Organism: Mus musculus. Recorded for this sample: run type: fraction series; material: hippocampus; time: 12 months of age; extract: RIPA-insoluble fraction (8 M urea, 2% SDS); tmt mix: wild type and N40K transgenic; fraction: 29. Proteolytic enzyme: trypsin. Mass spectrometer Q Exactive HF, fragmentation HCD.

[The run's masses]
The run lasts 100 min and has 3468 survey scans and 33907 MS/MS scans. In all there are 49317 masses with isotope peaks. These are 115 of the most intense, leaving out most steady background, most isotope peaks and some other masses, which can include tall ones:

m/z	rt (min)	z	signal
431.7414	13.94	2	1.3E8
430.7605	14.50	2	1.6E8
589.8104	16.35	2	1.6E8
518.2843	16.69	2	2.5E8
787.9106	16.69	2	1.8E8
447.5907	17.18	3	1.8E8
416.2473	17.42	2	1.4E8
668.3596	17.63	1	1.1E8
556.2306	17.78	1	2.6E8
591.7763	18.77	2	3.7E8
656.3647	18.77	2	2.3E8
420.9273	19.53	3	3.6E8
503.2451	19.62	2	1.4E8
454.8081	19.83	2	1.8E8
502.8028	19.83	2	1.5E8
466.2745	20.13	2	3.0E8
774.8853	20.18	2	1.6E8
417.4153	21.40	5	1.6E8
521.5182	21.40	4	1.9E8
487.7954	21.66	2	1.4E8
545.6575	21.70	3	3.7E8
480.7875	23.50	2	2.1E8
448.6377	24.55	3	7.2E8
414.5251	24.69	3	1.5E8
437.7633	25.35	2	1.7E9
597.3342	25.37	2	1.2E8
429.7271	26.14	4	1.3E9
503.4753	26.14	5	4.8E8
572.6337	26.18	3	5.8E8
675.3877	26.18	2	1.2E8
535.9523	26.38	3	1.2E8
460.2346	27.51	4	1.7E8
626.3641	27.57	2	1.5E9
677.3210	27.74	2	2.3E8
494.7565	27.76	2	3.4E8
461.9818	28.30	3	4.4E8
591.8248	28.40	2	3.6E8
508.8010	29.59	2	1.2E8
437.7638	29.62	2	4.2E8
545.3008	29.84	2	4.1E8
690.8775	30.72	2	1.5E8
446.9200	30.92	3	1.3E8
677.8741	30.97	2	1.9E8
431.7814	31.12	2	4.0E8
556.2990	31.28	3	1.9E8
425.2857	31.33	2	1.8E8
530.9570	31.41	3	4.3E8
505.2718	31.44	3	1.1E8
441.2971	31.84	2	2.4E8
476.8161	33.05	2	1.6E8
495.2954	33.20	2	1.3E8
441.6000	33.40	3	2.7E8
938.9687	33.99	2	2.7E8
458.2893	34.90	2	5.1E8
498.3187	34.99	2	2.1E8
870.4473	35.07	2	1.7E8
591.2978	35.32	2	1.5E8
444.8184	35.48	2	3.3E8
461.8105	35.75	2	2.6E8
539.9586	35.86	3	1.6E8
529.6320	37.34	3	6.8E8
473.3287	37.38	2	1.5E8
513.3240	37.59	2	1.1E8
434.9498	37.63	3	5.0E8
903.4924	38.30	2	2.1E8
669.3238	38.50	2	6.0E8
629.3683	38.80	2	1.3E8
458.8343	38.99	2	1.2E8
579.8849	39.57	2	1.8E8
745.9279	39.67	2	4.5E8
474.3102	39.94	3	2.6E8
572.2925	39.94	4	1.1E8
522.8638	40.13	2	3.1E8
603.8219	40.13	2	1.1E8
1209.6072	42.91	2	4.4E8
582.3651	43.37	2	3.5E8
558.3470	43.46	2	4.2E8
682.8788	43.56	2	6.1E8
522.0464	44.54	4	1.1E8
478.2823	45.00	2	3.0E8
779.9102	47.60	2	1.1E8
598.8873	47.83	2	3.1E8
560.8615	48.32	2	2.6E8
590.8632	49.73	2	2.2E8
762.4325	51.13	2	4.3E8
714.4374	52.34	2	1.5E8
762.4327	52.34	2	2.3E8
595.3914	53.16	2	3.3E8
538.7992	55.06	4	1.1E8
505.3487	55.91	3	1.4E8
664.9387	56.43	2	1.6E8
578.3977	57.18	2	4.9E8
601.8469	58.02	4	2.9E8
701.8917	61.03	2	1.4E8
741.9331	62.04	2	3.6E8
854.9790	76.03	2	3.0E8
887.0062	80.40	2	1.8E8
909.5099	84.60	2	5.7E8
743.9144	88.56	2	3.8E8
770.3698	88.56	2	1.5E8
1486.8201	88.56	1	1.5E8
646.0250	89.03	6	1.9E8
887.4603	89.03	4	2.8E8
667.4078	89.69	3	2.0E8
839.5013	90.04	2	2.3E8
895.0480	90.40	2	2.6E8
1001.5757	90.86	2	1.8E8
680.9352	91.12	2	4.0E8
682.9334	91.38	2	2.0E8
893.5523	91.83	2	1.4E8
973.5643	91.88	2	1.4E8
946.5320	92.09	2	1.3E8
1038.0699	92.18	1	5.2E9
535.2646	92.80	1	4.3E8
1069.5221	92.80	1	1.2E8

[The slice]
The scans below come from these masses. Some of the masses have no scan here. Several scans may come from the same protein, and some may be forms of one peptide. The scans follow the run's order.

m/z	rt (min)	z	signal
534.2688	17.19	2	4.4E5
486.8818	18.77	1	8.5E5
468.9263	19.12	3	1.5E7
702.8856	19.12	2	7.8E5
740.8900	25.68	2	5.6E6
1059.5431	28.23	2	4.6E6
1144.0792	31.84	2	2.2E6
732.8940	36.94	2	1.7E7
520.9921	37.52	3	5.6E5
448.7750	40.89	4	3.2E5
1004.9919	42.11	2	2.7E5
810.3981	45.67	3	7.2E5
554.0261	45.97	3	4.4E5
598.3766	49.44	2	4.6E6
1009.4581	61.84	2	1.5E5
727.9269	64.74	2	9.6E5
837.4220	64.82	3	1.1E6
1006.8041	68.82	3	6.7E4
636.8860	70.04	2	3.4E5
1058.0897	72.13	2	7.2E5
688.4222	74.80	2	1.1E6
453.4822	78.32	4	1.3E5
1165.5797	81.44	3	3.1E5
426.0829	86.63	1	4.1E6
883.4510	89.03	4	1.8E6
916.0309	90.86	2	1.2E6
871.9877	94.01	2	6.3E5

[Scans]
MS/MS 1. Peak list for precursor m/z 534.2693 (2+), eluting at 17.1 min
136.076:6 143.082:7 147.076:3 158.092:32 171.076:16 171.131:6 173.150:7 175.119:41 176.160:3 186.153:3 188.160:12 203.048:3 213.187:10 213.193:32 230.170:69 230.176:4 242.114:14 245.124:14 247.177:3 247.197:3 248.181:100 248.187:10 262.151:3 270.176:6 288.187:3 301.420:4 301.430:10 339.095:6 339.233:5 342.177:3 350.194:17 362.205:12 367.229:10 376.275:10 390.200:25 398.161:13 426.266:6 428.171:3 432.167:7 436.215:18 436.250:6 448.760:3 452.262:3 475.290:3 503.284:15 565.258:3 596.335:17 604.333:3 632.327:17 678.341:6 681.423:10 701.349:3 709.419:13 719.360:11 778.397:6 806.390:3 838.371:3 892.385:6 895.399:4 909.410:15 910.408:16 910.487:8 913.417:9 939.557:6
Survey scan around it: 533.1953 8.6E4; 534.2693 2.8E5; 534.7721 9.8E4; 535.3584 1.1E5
Ion assignments: y1-NH3 at 158.092, y1 at 175.119, cleaved tag at 230.170, y2-NH3 at 245.124, y2 at 262.151, a1 at 362.205, b1 at 390.200, y4 at 436.215, a2 at 475.290, b2 at 503.284, y5 at 565.258, a3 at 604.333, b3 at 632.327, y6 at 678.341, b4-H2O at 701.349, b4 at 719.360, a5 at 778.397, b5 at 806.390
Possible sequences:
  (+229.16)-C(+57.02)LESSSR	very likely
Source protein: Nucleolar complex protein 3 homolog (Noc3l, Q8VI84)

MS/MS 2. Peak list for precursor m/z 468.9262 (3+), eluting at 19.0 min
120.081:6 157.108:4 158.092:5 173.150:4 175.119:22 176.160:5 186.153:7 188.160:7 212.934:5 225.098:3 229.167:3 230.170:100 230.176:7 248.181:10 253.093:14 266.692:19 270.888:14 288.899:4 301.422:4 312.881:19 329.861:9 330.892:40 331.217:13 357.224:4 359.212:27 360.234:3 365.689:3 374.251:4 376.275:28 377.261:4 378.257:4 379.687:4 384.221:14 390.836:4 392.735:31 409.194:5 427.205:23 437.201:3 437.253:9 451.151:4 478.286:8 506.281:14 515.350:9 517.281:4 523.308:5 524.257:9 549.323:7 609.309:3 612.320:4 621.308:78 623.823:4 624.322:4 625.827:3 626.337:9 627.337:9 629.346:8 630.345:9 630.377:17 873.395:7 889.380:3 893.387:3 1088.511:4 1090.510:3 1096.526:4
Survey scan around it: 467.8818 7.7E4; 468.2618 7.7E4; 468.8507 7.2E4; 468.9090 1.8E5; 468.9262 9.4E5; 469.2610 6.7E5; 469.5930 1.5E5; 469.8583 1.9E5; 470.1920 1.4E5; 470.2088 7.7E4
Ion assignments: immonium F at 120.081, cleaved tag at 230.170, y2²⁺ at 266.692, a1 at 331.217, b1 at 359.212, y1 at 376.275, b4²⁺ at 379.687, y4-NH3²⁺ at 384.221, y4²⁺ at 392.735, internal-HDR at 409.194, b5²⁺ at 437.201, a2 at 478.286, b2 at 506.281, y2-NH3 at 515.350, b3 at 621.308, y3-NH3 at 630.377, b5 at 873.395
Possible sequences:
  (+229.16)-EFDHDRK(+229.16)	near certain
Source protein: Microtubule-associated protein 2 (Map2, P20357)

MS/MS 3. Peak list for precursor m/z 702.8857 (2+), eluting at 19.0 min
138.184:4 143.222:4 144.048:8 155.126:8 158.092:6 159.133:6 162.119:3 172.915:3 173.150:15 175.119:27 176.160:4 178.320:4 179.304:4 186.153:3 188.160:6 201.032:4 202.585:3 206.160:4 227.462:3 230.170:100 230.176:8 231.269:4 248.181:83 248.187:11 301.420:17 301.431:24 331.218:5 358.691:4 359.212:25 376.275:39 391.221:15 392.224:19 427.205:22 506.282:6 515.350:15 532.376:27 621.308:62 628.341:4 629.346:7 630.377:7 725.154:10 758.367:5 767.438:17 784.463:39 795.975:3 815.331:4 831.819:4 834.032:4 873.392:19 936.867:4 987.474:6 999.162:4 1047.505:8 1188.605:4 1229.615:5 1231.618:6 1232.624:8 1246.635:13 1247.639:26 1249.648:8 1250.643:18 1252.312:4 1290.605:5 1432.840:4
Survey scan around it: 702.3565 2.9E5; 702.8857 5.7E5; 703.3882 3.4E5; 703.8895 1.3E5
Same neutral mass as scan 2, in a different charge state and at about the same time. The peaks in common include scan 2's b1, b2, b3, b5 and y1.
Ion assignments: cleaved tag at 230.170, a1 at 331.218, b1 at 359.212, y1 at 376.275, b2 at 506.282, y2-NH3 at 515.350, y2 at 532.376, b3 at 621.308, y3-NH3 at 630.377, b4 at 758.367, y4-NH3 at 767.438, y4 at 784.463, b5 at 873.392
Possible sequences:
  (+229.16)-EFDHDRK(+229.16)	near certain
Source protein: Microtubule-associated protein 2 (Map2, P20357)

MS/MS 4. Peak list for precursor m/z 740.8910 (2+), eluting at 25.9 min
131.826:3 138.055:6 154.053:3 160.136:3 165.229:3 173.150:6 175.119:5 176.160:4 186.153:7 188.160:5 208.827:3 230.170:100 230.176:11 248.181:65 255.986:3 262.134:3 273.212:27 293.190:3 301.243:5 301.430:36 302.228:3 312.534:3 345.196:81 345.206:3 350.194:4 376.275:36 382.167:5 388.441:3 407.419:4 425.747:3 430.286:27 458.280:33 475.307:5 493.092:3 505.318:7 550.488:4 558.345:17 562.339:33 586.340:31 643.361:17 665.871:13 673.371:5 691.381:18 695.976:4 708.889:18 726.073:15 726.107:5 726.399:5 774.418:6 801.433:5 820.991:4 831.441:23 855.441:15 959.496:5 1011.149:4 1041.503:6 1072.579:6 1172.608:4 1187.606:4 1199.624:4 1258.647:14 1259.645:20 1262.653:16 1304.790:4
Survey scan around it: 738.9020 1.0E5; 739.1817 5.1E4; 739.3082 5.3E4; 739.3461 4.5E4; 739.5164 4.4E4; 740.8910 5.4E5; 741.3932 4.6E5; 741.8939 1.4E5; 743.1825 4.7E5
Ion assignments: cleaved tag at 230.170, b1 at 345.196, y1 at 376.275, a2 at 430.286, b2 at 458.280, y2 at 505.318, a3 at 558.345, y3 at 562.339, b3 at 586.340, b4 at 643.361, y4-H2O at 673.371, y4 at 691.381, parent-CH4SO²⁺ at 708.889, b5-CH4SO at 726.399, y5-CH4SO at 774.418, y6-CH4SO at 831.441, b6-CH4SO at 855.441, y7-CH4SO at 959.496, b8-CH4SO at 1041.503, y8-CH4SO at 1072.579
Possible sequences:
  (+229.16)-DLQGM(+15.99)EGEK(+229.16)	near certain
Source protein: Microtubule-associated protein 2 (Map2, P20357)

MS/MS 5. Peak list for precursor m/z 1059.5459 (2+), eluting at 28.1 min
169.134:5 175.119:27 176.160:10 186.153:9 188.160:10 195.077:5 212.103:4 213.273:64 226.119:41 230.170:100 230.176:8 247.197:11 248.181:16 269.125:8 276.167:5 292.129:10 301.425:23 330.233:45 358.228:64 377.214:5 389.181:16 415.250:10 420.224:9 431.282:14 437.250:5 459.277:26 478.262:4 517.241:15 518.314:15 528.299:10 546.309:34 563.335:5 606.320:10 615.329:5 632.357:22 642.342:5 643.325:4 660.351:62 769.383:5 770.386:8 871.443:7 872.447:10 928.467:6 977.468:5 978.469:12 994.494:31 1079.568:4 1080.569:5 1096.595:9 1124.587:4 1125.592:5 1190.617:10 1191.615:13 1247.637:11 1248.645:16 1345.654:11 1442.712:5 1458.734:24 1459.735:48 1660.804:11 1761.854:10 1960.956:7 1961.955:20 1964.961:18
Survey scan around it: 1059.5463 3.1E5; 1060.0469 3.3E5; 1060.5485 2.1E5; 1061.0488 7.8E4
Ion assignments: y1 at 175.119, internal-NP at 212.103, internal-PQ at 226.119, cleaved tag at 230.170, internal-PNG at 269.125, y2 at 276.167, internal-QY at 292.129, a1 at 330.233, b1 at 358.228, y3 at 377.214, internal-PQY at 389.181, a2 at 431.282, b2 at 459.277, y4 at 478.262, internal-PQYQ at 517.241, a3 at 518.314, b3-H2O at 528.299, b3 at 546.309, y5 at 606.320, a4 at 632.357, b4-H2O at 642.342, b4-NH3 at 643.325, b4 at 660.351, y6 at 769.383, b6 at 871.443, b7 at 928.467, y8-NH3 at 977.468, y8 at 994.494, a9 at 1096.595, b9 at 1124.587, b9+i at 1125.592, y10 at 1190.617, y10+i at 1191.615, y11 at 1247.637, y11+i at 1248.645, y13 at 1458.734
Possible sequences:
  (+229.16)-QTSNPNGPVPQYQTTTR	near certain
Source protein: Plakophilin-4 (Pkp4, Q68FH0)

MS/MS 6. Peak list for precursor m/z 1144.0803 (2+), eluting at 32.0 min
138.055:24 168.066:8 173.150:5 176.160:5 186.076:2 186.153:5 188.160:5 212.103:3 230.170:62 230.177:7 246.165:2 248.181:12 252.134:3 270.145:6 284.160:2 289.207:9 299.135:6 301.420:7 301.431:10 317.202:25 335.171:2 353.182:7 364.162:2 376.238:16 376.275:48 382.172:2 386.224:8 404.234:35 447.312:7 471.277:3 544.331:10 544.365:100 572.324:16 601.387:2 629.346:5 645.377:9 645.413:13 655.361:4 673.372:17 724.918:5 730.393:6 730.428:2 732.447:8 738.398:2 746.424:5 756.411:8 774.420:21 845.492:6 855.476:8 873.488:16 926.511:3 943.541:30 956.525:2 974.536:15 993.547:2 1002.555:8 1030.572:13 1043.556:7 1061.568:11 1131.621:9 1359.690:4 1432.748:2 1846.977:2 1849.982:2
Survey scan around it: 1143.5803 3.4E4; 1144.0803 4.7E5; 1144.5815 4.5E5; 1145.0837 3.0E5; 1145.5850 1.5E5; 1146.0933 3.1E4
Ion assignments: no assignments
Possible sequences: no reliable match

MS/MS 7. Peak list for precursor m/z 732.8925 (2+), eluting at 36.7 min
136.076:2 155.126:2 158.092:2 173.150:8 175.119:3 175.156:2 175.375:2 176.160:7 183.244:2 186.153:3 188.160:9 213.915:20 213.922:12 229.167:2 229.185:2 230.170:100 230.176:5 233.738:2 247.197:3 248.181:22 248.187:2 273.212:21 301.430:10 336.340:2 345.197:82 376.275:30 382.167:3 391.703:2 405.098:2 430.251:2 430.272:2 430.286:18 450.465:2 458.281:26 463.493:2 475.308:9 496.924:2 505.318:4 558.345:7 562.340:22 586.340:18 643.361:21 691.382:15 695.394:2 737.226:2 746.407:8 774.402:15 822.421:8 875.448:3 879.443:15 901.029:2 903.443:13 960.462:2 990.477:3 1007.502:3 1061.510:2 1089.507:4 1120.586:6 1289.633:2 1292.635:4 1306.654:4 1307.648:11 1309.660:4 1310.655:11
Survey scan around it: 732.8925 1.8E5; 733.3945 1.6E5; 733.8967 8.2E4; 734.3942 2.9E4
Against scan 4, this peptide measures about 16.00 Da lighter. Recurring here: that scan's b1, b2, b3, b4, y1, y2, y3 and y4.
Ion assignments: cleaved tag at 230.170, b1 at 345.197, y1 at 376.275, a2 at 430.286, b2 at 458.281, y2 at 505.318, a3 at 558.345, y3 at 562.340, b3 at 586.340, b4 at 643.361, y4 at 691.382, a5 at 746.407, b5 at 774.402, y5 at 822.421, a6 at 875.448, y6 at 879.443, b6 at 903.443, b7 at 960.462, y7-NH3 at 990.477, y7 at 1007.502, a8 at 1061.510, b8 at 1089.507, y8 at 1120.586
Possible sequences:
  (+229.16)-DLQGMEGEK(+229.16)	near certain
Source protein: Microtubule-associated protein 2 (Map2, P20357)

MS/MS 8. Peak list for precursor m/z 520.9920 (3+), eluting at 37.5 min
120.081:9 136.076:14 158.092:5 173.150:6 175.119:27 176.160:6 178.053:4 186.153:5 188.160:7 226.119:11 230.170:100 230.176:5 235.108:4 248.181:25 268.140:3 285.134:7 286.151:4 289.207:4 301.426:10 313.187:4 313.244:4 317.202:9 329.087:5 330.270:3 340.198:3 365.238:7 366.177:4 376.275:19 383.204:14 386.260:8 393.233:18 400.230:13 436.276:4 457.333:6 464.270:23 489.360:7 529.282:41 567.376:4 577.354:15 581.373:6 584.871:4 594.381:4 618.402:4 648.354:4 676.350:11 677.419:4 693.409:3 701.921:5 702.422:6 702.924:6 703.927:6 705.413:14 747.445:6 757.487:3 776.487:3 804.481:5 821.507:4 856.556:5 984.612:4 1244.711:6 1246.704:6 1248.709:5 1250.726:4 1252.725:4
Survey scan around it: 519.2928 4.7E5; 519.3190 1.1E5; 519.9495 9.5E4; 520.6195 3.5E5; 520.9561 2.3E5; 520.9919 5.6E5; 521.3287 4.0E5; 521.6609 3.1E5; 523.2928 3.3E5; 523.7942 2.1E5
Ion assignments: immonium Y at 136.076, y1-NH3 at 158.092, y1 at 175.119, cleaved tag at 230.170, y2-NH3 at 286.151, internal-ALQ at 313.187, a1 at 365.238, y3-NH3 at 383.204, b1 at 393.233, y3 at 400.230, a2 at 436.276, b2 at 464.270, b3 at 577.354, b6²⁺ at 581.373, y8²⁺ at 584.871, a4 at 677.419, b4 at 705.413, y4 at 757.487, a5 at 776.487, b5 at 804.481, y5 at 856.556, y6 at 984.612
Possible sequences:
  (+229.16)-YALQVK(+229.16)PQR	near certain
Source protein: Elongation factor-like GTPase 1 (Efl1, Q8C0D5)

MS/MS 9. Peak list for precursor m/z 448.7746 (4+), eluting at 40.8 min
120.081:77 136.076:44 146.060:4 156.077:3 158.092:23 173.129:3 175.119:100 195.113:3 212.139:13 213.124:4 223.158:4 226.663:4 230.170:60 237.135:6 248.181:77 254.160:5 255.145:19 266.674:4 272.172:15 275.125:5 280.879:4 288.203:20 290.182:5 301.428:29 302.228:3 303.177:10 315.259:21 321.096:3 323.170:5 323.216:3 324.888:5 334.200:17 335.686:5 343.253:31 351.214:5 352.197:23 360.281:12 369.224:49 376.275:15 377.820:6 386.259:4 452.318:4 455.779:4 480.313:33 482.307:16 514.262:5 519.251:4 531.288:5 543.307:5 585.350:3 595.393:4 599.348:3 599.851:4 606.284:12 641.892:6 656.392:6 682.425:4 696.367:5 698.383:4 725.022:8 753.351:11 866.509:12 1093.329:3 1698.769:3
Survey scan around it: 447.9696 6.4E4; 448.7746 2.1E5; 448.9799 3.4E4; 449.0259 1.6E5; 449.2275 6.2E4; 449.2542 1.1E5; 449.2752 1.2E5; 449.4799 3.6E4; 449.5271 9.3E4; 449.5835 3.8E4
Ion assignments: y1-NH3 at 158.092, y1 at 175.119, cleaved tag at 230.170, y2-H2O at 254.160, y2-NH3 at 255.145, y2 at 272.172, y3-H2O at 351.214, y3-NH3 at 352.197, y3 at 369.224, y4 at 482.307, b3-NH3 at 543.307, y5 at 595.393, b9²⁺ at 599.348, b9²⁺+i at 599.851, b4-NH3 at 656.392, y6 at 682.425, y8 at 866.509
Possible sequences:
  (+229.16)-RSSLPRPSSILPPR	near certain
Source protein: Microtubule-associated protein 2 (Map2, P20357)

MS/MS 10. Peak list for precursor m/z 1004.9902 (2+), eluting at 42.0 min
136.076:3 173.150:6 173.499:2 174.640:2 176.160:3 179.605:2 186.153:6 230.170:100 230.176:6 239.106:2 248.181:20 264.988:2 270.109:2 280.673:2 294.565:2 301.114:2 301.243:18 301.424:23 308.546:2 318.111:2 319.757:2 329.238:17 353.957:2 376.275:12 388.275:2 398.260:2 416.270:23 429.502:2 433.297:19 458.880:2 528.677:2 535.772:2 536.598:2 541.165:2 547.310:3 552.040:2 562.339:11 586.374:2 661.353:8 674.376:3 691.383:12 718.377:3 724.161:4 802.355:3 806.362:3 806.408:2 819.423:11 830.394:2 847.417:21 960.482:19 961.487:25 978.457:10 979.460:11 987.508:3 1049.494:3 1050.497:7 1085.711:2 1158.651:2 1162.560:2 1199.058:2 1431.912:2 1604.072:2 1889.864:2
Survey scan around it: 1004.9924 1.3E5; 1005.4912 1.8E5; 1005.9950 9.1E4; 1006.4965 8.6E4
Ion assignments: cleaved tag at 230.170, internal-PGD at 270.109, internal-NGE at 301.114, a1 at 301.243, internal-GEM at 318.111, b1 at 329.238, y1 at 376.275, a2 at 388.275, b2-H2O at 398.260, b2 at 416.270, y2 at 433.297, b3 at 547.310, y3 at 562.339, b4 at 661.353, y4 at 691.383, b5 at 718.377, y5 at 806.408, a6 at 819.423, b6-NH3 at 830.394, b6 at 847.417, y7 at 960.482, b7 at 978.457, b7+i at 979.460, b8 at 1049.494, y9 at 1162.560
Possible sequences:
  (+229.16)-VSMNGEMAPGDEEGK(+229.16)	near certain
Source protein: LIM and calponin homology domains-containing protein 1 (Limch1, Q3UH68)

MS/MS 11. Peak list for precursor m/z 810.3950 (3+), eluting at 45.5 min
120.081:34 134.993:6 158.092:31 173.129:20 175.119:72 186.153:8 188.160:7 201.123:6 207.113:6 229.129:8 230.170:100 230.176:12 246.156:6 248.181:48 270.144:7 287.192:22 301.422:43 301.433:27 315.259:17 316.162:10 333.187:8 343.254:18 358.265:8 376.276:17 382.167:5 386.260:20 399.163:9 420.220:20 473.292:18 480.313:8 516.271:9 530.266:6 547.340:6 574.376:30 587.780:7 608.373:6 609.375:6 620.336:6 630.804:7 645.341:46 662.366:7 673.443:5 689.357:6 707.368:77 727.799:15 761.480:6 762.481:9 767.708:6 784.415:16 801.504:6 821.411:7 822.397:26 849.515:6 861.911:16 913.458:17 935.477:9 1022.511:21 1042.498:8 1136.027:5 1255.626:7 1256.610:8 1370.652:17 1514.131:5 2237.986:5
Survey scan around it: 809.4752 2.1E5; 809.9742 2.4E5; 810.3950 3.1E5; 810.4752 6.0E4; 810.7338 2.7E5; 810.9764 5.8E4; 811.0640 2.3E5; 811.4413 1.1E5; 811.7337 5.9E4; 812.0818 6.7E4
Ion assignments: immonium F at 120.081, y1-NH3 at 158.092, internal-SL-CO at 173.129, y1 at 175.119, internal-SL at 201.123, y2-NH3 at 229.129, cleaved tag at 230.170, y2 at 246.156, b1 at 287.192, y3-NH3 at 316.162, y3 at 333.187, a2 at 358.265, b2 at 386.260, y4 at 420.220, b3 at 473.292, b8²⁺ at 530.266, y6 at 620.336, b10²⁺ at 630.804, b5 at 645.341, y7-H2O at 689.357, y7 at 707.368, b6-NH3 at 784.415, y8 at 822.397, b14²⁺ at 861.911, b7-NH3 at 913.458, y9 at 935.477, y10 at 1022.511, b8-NH3 at 1042.498, y12 at 1256.610, y13 at 1370.652
Possible sequences:
  (+229.16)-GVSGDREENSFSLN(+0.98)SSISSAR	near certain
Source protein: Microtubule-associated protein 2 (Map2, P20357)

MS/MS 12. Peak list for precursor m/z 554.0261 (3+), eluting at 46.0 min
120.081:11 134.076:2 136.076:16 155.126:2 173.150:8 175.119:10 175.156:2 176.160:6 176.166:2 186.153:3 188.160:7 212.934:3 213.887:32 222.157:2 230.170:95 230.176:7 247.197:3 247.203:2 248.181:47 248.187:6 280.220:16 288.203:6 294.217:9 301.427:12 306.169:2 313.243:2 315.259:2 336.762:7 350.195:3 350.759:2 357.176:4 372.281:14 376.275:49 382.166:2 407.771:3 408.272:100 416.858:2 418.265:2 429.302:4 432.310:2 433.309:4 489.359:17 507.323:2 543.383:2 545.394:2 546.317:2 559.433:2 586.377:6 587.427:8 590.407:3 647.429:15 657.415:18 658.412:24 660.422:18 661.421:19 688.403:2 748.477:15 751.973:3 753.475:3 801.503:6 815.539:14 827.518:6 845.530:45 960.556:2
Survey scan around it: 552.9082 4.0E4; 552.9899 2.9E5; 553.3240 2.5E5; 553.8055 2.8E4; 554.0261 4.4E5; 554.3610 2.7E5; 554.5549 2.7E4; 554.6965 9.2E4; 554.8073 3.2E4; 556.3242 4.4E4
Ion assignments: cleaved tag at 230.170, b1²⁺ at 294.217, b2²⁺ at 350.759, internal-PTGT at 357.176, y1 at 376.275, b3²⁺ at 408.272, y2 at 489.359, b5²⁺ at 507.323, a1 at 559.433, b1 at 587.427, y3 at 590.407, y4 at 647.429, y5 at 748.477, b3 at 815.539, y6-H2O at 827.518, y6 at 845.530, y7 at 960.556
Possible sequences:
  (+229.16)-K(+229.16)LDPTGTLK(+229.16)	near certain
Source protein: Spatacsin (Spg11, Q3UHA3)

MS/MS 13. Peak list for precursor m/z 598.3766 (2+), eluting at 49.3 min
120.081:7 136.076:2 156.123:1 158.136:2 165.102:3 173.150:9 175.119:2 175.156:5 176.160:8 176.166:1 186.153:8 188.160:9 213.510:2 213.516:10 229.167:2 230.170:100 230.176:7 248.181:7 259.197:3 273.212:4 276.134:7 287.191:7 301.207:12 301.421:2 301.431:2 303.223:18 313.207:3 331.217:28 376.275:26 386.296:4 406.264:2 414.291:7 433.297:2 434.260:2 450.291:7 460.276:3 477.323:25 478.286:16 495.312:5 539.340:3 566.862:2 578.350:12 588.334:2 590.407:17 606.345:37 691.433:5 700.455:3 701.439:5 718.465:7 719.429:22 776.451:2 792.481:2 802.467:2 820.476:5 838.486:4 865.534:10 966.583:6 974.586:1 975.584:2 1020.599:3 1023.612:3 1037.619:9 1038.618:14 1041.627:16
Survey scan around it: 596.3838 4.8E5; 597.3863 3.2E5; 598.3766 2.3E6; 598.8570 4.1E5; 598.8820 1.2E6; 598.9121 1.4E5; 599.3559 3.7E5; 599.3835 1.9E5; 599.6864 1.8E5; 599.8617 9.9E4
Ion assignments: immonium F at 120.081, cleaved tag at 230.170, a1 at 303.223, b1 at 331.217, y1 at 376.275, a6 at 792.481, b6-H2O at 802.467, b6 at 820.476, y6 at 865.534
Possible sequences:
  (+229.16)-TLSAAFK(+229.16)	long shot
Source protein: Dimethyladenosine transferase (Dimt1, Q9D0D4), if the peptide is right

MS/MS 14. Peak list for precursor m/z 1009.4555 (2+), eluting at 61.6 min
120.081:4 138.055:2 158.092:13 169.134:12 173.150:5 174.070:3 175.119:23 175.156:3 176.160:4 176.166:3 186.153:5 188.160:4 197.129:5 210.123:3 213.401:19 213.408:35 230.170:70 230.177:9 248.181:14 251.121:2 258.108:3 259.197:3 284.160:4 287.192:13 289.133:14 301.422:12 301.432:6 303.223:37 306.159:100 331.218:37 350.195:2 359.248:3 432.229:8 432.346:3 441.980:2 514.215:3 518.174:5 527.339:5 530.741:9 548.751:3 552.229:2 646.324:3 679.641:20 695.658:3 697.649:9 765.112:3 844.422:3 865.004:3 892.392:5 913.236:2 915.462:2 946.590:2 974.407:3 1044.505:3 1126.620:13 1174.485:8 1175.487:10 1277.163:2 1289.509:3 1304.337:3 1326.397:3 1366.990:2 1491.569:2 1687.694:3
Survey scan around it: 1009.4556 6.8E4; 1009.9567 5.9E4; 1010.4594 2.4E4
Ion assignments: immonium F at 120.081, y1-NH3 at 158.092, internal-PV-CO at 169.134, y1 at 175.119, internal-PV at 197.129, cleaved tag at 230.170, internal-PVS at 284.160, y2-NH3 at 289.133, a1 at 303.223, y2 at 306.159, b1 at 331.218, internal-PVSDD at 514.215, b3 at 527.339, y9²⁺ at 552.229, b6 at 844.422, b7 at 915.462, y8 at 974.407, b8 at 1044.505, y10 at 1174.485, y10+i at 1175.487, y11 at 1289.509, y13 at 1491.569, y15 at 1687.694
Possible sequences:
  (+229.16)-TPVSDDAESTSMFDMR	near certain
Source protein: LIM and calponin homology domains-containing protein 1 (Limch1, Q3UH68)

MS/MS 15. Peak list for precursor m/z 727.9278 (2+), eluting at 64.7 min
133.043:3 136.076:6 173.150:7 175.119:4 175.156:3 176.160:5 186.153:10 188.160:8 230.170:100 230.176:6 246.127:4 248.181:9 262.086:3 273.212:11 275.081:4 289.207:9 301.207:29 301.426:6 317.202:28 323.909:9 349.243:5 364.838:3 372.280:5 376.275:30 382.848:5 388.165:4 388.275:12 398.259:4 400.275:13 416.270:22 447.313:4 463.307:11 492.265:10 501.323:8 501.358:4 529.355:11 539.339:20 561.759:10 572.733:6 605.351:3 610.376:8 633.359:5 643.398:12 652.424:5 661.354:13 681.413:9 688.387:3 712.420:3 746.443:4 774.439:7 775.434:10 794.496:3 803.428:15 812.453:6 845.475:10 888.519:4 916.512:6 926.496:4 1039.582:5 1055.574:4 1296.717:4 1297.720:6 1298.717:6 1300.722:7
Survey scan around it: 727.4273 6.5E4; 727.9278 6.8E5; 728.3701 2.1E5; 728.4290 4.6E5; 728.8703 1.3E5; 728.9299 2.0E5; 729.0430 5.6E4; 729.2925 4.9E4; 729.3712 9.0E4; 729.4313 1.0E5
Ion assignments: immonium C(cam) at 133.043, cleaved tag at 230.170, a1 at 273.212, b1 at 301.207, a2 at 372.280, y1 at 376.275, b2 at 400.275, y2 at 463.307, b3 at 501.323, y3 at 610.376, a4 at 633.359, b4 at 661.354, y4 at 681.413, a5 at 746.443, b5 at 774.439, y5 at 794.496, b6 at 845.475, y7 at 1055.574
Possible sequences:
  (+229.16)-AVTC(+57.02)IAFSK(+229.16)	near certain
Source protein: Echinoderm microtubule-associated protein-like 1 (Eml1, Q05BC3)

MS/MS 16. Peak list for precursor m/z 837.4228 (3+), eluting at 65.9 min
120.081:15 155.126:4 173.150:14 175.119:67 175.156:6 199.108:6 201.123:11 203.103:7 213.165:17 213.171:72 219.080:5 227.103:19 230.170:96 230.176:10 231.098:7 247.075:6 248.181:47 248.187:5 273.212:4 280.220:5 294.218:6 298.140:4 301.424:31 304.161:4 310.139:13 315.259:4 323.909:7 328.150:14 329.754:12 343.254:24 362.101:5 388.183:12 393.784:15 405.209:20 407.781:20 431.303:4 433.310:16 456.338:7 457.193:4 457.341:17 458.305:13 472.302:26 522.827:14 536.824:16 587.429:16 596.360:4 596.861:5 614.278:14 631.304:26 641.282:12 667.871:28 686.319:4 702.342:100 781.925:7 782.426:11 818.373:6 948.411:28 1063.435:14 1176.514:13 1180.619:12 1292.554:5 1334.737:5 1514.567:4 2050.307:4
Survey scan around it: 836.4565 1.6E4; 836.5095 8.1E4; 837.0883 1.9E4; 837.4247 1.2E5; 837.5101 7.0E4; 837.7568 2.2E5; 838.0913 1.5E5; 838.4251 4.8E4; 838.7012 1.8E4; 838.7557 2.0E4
Ion assignments: immonium F at 120.081, y1 at 175.119, internal-PE-CO at 199.108, internal-ET-CO at 203.103, internal-DM-CO at 219.080, internal-PE at 227.103, cleaved tag at 230.170, internal-ET at 231.098, internal-DM at 247.075, b1²⁺ at 294.218, internal-APE at 298.140, y2 at 304.161, internal-PET-H2O at 310.139, internal-PET at 328.150, internal-DMD at 362.101, y3-NH3 at 388.183, y3 at 405.209, b3²⁺ at 407.781, internal-PETE at 457.193, b4²⁺ at 472.302, b5²⁺ at 536.824, b1 at 587.429, y5-NH3 at 614.278, y5 at 631.304, b7²⁺ at 667.871, y6 at 702.342, b9²⁺ at 781.925, b9²⁺+i at 782.426, y8 at 948.411, y9 at 1063.435, y10 at 1176.514, b7 at 1334.737
Possible sequences:
  (+229.16)-K(+229.16)VQEEFDIDMDAPETER	near certain
Source protein: Calmodulin regulator protein PCP4 (Pcp4, P63054)

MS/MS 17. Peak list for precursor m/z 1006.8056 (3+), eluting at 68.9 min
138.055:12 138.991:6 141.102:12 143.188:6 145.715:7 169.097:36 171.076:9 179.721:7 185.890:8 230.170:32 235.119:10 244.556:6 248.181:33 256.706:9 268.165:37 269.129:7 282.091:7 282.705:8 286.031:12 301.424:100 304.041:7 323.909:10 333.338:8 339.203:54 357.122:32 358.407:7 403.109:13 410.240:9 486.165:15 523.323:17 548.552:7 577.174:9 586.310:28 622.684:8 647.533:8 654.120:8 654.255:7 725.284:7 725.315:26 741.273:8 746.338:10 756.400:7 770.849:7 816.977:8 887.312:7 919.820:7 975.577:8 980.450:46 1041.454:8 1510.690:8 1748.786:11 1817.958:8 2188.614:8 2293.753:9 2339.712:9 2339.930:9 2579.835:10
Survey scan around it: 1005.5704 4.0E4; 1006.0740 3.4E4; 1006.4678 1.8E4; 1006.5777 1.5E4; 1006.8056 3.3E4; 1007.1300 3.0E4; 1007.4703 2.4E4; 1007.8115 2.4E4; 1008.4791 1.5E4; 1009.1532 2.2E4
Ion assignments: no assignments
Possible sequences: not identified

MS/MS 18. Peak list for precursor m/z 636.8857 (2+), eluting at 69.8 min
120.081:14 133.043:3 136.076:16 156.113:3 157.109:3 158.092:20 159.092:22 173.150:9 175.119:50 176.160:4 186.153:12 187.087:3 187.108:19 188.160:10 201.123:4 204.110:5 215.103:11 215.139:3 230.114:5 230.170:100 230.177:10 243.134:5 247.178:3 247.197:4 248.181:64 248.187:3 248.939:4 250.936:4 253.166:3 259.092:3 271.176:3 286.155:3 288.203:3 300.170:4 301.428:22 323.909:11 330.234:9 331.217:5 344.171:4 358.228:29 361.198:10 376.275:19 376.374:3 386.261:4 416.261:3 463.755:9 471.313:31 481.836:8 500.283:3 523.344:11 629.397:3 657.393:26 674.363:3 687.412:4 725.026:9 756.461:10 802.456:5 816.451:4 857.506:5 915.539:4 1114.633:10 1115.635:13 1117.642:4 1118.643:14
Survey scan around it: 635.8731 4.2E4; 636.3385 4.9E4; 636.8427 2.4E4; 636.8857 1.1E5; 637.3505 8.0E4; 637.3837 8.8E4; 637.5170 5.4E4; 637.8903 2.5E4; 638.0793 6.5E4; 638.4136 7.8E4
Ion assignments: y1-H2O at 157.109, y1-NH3 at 158.092, immonium W at 159.092, y1 at 175.119, cleaved tag at 230.170, y2-NH3 at 271.176, y2 at 288.203, a1 at 330.234, b1 at 358.228, y3 at 416.261, b2 at 471.313, y4-NH3 at 500.283, a3 at 629.397, b3 at 657.393, b4 at 756.461, y6 at 802.456, b5 at 857.506, y7 at 915.539
Possible sequences:
  (+229.16)-QLWVTQLR	near certain
Source protein: Oxysterol-binding protein-related protein 10 (Osbpl10, S4R1M9)

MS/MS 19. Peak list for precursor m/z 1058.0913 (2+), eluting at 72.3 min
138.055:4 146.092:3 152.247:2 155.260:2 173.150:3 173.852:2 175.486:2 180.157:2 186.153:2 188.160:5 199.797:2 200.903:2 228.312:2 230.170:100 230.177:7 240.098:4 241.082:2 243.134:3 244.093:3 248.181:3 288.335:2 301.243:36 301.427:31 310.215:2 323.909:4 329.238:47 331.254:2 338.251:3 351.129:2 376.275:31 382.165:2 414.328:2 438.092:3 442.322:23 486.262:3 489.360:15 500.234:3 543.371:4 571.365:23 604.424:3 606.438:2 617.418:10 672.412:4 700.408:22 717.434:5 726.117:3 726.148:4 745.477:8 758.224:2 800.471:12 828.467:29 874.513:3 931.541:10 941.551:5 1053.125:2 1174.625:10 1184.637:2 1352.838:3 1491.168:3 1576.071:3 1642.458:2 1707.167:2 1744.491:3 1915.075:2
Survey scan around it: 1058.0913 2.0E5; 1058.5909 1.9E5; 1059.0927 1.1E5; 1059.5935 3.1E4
Ion assignments: cleaved tag at 230.170, internal-LE at 243.134, internal-NE at 244.093, a1 at 301.243, b1 at 329.238, y1 at 376.275, a2 at 414.328, b2 at 442.322, y2 at 489.360, internal-LEEQ at 500.234, a3 at 543.371, b3 at 571.365, y3 at 617.418, a4 at 672.412, b4 at 700.408, y4 at 745.477, a5 at 800.471, b5 at 828.467, y5 at 874.513, y6 at 931.541, b6 at 941.551, y8 at 1174.625, b8 at 1184.637
Possible sequences:
  (+229.16)-VLEEQINEGEQQLK(+229.16)	near certain
Source protein: Sorting nexin-4 (Snx4, Q91YJ2)

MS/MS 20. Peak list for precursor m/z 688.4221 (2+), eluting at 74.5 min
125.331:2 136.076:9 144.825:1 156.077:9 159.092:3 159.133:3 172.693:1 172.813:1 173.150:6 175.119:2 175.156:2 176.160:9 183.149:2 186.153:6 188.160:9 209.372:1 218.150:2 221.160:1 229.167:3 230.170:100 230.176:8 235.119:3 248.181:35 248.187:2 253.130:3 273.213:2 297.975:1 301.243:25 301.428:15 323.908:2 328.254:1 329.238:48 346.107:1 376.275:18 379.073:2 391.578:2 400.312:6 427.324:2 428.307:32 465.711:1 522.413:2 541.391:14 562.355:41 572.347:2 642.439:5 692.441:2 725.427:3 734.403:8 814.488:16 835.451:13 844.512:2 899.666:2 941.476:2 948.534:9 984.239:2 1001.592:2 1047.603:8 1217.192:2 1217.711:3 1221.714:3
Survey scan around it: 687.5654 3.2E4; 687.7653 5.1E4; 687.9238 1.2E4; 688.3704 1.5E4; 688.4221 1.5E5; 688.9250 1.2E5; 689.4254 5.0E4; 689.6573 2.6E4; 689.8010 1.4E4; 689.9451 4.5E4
Ion assignments: immonium W at 159.092, cleaved tag at 230.170, a1 at 301.243, b1 at 329.238, y1 at 376.275, a2 at 400.312, b2 at 428.307, b3 at 541.391, y2 at 562.355, b4 at 642.439, y4 at 734.403, b6 at 814.488, y5 at 835.451, y6 at 948.534, y7 at 1047.603
Possible sequences:
  (+229.16)-VVLTGDWK(+229.16)	near certain
Source protein: Phosphatidylserine decarboxylase proenzyme, mitochondrial (Pisd, Q8BSF4)

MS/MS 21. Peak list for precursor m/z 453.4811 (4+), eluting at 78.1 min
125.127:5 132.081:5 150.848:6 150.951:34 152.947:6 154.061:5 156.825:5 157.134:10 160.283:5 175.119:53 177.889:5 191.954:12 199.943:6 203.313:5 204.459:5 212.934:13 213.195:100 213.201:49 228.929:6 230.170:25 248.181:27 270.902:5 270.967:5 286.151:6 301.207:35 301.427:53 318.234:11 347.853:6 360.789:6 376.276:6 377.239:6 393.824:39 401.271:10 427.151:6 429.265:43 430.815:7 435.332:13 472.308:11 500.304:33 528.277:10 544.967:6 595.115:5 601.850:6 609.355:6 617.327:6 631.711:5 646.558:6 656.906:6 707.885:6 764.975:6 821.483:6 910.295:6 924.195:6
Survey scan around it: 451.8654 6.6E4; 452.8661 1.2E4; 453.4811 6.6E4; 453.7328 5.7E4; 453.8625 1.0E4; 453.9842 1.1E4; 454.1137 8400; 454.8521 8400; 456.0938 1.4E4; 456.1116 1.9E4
Ion assignments: no assignments
Possible sequences: none found

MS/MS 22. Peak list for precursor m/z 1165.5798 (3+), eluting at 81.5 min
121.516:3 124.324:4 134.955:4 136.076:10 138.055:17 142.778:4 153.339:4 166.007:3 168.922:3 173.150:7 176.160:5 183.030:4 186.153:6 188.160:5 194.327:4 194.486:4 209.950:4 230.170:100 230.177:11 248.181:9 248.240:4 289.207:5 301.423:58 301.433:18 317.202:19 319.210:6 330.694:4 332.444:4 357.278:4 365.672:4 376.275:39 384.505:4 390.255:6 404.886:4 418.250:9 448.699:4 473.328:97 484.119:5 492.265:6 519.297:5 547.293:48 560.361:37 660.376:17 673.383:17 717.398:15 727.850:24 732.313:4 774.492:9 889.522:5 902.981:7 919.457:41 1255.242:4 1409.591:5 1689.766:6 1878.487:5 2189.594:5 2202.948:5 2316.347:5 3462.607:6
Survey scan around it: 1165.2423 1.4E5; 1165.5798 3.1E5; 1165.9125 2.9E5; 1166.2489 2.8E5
Ion assignments: immonium Y at 136.076, cleaved tag at 230.170, a1 at 289.207, b1 at 317.202, y1 at 376.275, a2 at 390.255, b2 at 418.250, y2 at 473.328, a3 at 519.297, b3 at 547.293, y3 at 560.361, b4 at 660.376, b5 at 717.398, y5 at 774.492, y6 at 889.522, y15²⁺ at 902.981, b7 at 919.457, b13 at 1689.766
Possible sequences:
  (+229.16)-STELGSDYYELSDSRGSAQESLDTISPK(+229.16) as its M+1 isotope	very likely
Source protein: Microtubule-associated protein 2 (Map2, P20357)

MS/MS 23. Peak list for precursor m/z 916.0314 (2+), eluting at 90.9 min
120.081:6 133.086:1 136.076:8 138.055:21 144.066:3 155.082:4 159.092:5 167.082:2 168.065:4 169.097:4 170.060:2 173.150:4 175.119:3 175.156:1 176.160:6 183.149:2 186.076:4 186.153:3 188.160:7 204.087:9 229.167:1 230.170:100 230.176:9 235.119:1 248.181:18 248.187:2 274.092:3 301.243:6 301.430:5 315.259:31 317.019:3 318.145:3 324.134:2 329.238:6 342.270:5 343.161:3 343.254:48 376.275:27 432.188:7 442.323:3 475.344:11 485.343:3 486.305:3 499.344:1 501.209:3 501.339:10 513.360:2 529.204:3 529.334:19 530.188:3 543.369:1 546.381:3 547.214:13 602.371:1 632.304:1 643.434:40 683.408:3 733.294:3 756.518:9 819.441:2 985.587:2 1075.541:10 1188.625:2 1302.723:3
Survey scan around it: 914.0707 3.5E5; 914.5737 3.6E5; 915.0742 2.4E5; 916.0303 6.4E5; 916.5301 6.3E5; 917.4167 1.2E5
Ion assignments: immonium Y at 136.076, internal-PG at 155.082, immonium W at 159.092, internal-PA at 169.097, cleaved tag at 230.170, a1 at 315.259, internal-PGY at 318.145, internal-NDL at 343.161, b1 at 343.254, y1 at 376.275, internal-PGYN at 432.188, y2 at 475.344, a2 at 501.339, b2 at 529.334, y3 at 546.381, internal-PGYND at 547.214, y4 at 643.434, b4 at 683.408, y5 at 756.518, y7 at 985.587, b7 at 1075.541, b8 at 1188.625, y10 at 1302.723
Possible sequences:
  (+229.16)-IWPGYNDLPAVK(+229.16)	near certain
Source protein: Cyclin-dependent kinase 11B (Cdk11b, P24788)

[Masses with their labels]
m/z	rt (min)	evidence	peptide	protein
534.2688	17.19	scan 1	(+229.16)-C(+57.02)LESSSR	Noc3l
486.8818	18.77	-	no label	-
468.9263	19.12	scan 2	(+229.16)-EFDHDRK(+229.16)	Map2
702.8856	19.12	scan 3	(+229.16)-EFDHDRK(+229.16)	Map2
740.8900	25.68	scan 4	(+229.16)-DLQGM(+15.99)EGEK(+229.16)	Map2
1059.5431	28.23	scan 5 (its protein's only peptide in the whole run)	(+229.16)-QTSNPNGPVPQYQTTTR	Pkp4 (rests on one peptide)
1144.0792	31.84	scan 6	no label	-
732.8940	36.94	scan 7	(+229.16)-DLQGMEGEK(+229.16)	Map2
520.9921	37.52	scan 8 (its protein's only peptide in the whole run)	(+229.16)-YALQVK(+229.16)PQR	Efl1 (rests on one peptide)
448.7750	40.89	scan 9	(+229.16)-RSSLPRPSSILPPR	Map2
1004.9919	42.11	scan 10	(+229.16)-VSMNGEMAPGDEEGK(+229.16)	Limch1
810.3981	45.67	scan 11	(+229.16)-GVSGDREENSFSLN(+0.98)SSISSAR	Map2
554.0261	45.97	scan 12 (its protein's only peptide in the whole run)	(+229.16)-K(+229.16)LDPTGTLK(+229.16)	Spg11 (rests on one peptide)
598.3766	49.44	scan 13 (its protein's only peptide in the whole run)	(+229.16)-TLSAAFK(+229.16) (only a guess)	Dimt1, if the peptide is right (rests on one peptide)
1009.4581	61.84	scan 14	(+229.16)-TPVSDDAESTSMFDMR	Limch1
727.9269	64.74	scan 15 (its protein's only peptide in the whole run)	(+229.16)-AVTC(+57.02)IAFSK(+229.16)	Eml1 (rests on one peptide)
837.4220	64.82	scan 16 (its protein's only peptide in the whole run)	(+229.16)-K(+229.16)VQEEFDIDMDAPETER	Pcp4 (rests on one peptide)
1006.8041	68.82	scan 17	no label	-
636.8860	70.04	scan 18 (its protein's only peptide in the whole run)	(+229.16)-QLWVTQLR	Osbpl10 (rests on one peptide)
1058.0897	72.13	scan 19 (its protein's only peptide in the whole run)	(+229.16)-VLEEQINEGEQQLK(+229.16)	Snx4 (rests on one peptide)
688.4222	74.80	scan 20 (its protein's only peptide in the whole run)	(+229.16)-VVLTGDWK(+229.16)	Pisd (rests on one peptide)
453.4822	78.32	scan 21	no label	-
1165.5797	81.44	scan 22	(+229.16)-STELGSDYYELSDSRGSAQESLDTISPK(+229.16) as its M+1 isotope	Map2
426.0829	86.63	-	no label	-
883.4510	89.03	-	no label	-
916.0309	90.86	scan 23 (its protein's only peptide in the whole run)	(+229.16)-IWPGYNDLPAVK(+229.16)	Cdk11b (rests on one peptide)
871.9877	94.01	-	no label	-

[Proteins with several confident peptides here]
- Scans 2, 3, 4, 7, 9, 11 and 22: 5 peptides of Microtubule-associated protein 2 (Map2, P20357). These scans cover residues 210-218, 583-610, 951-957, 1543-1556 and 1558-1578 of its 1828 residues.
- Scans 10 and 14: 2 peptides of LIM and calponin homology domains-containing protein 1 (Limch1, Q3UH68). These scans cover residues 317-332 and 560-574 of its 1057 residues.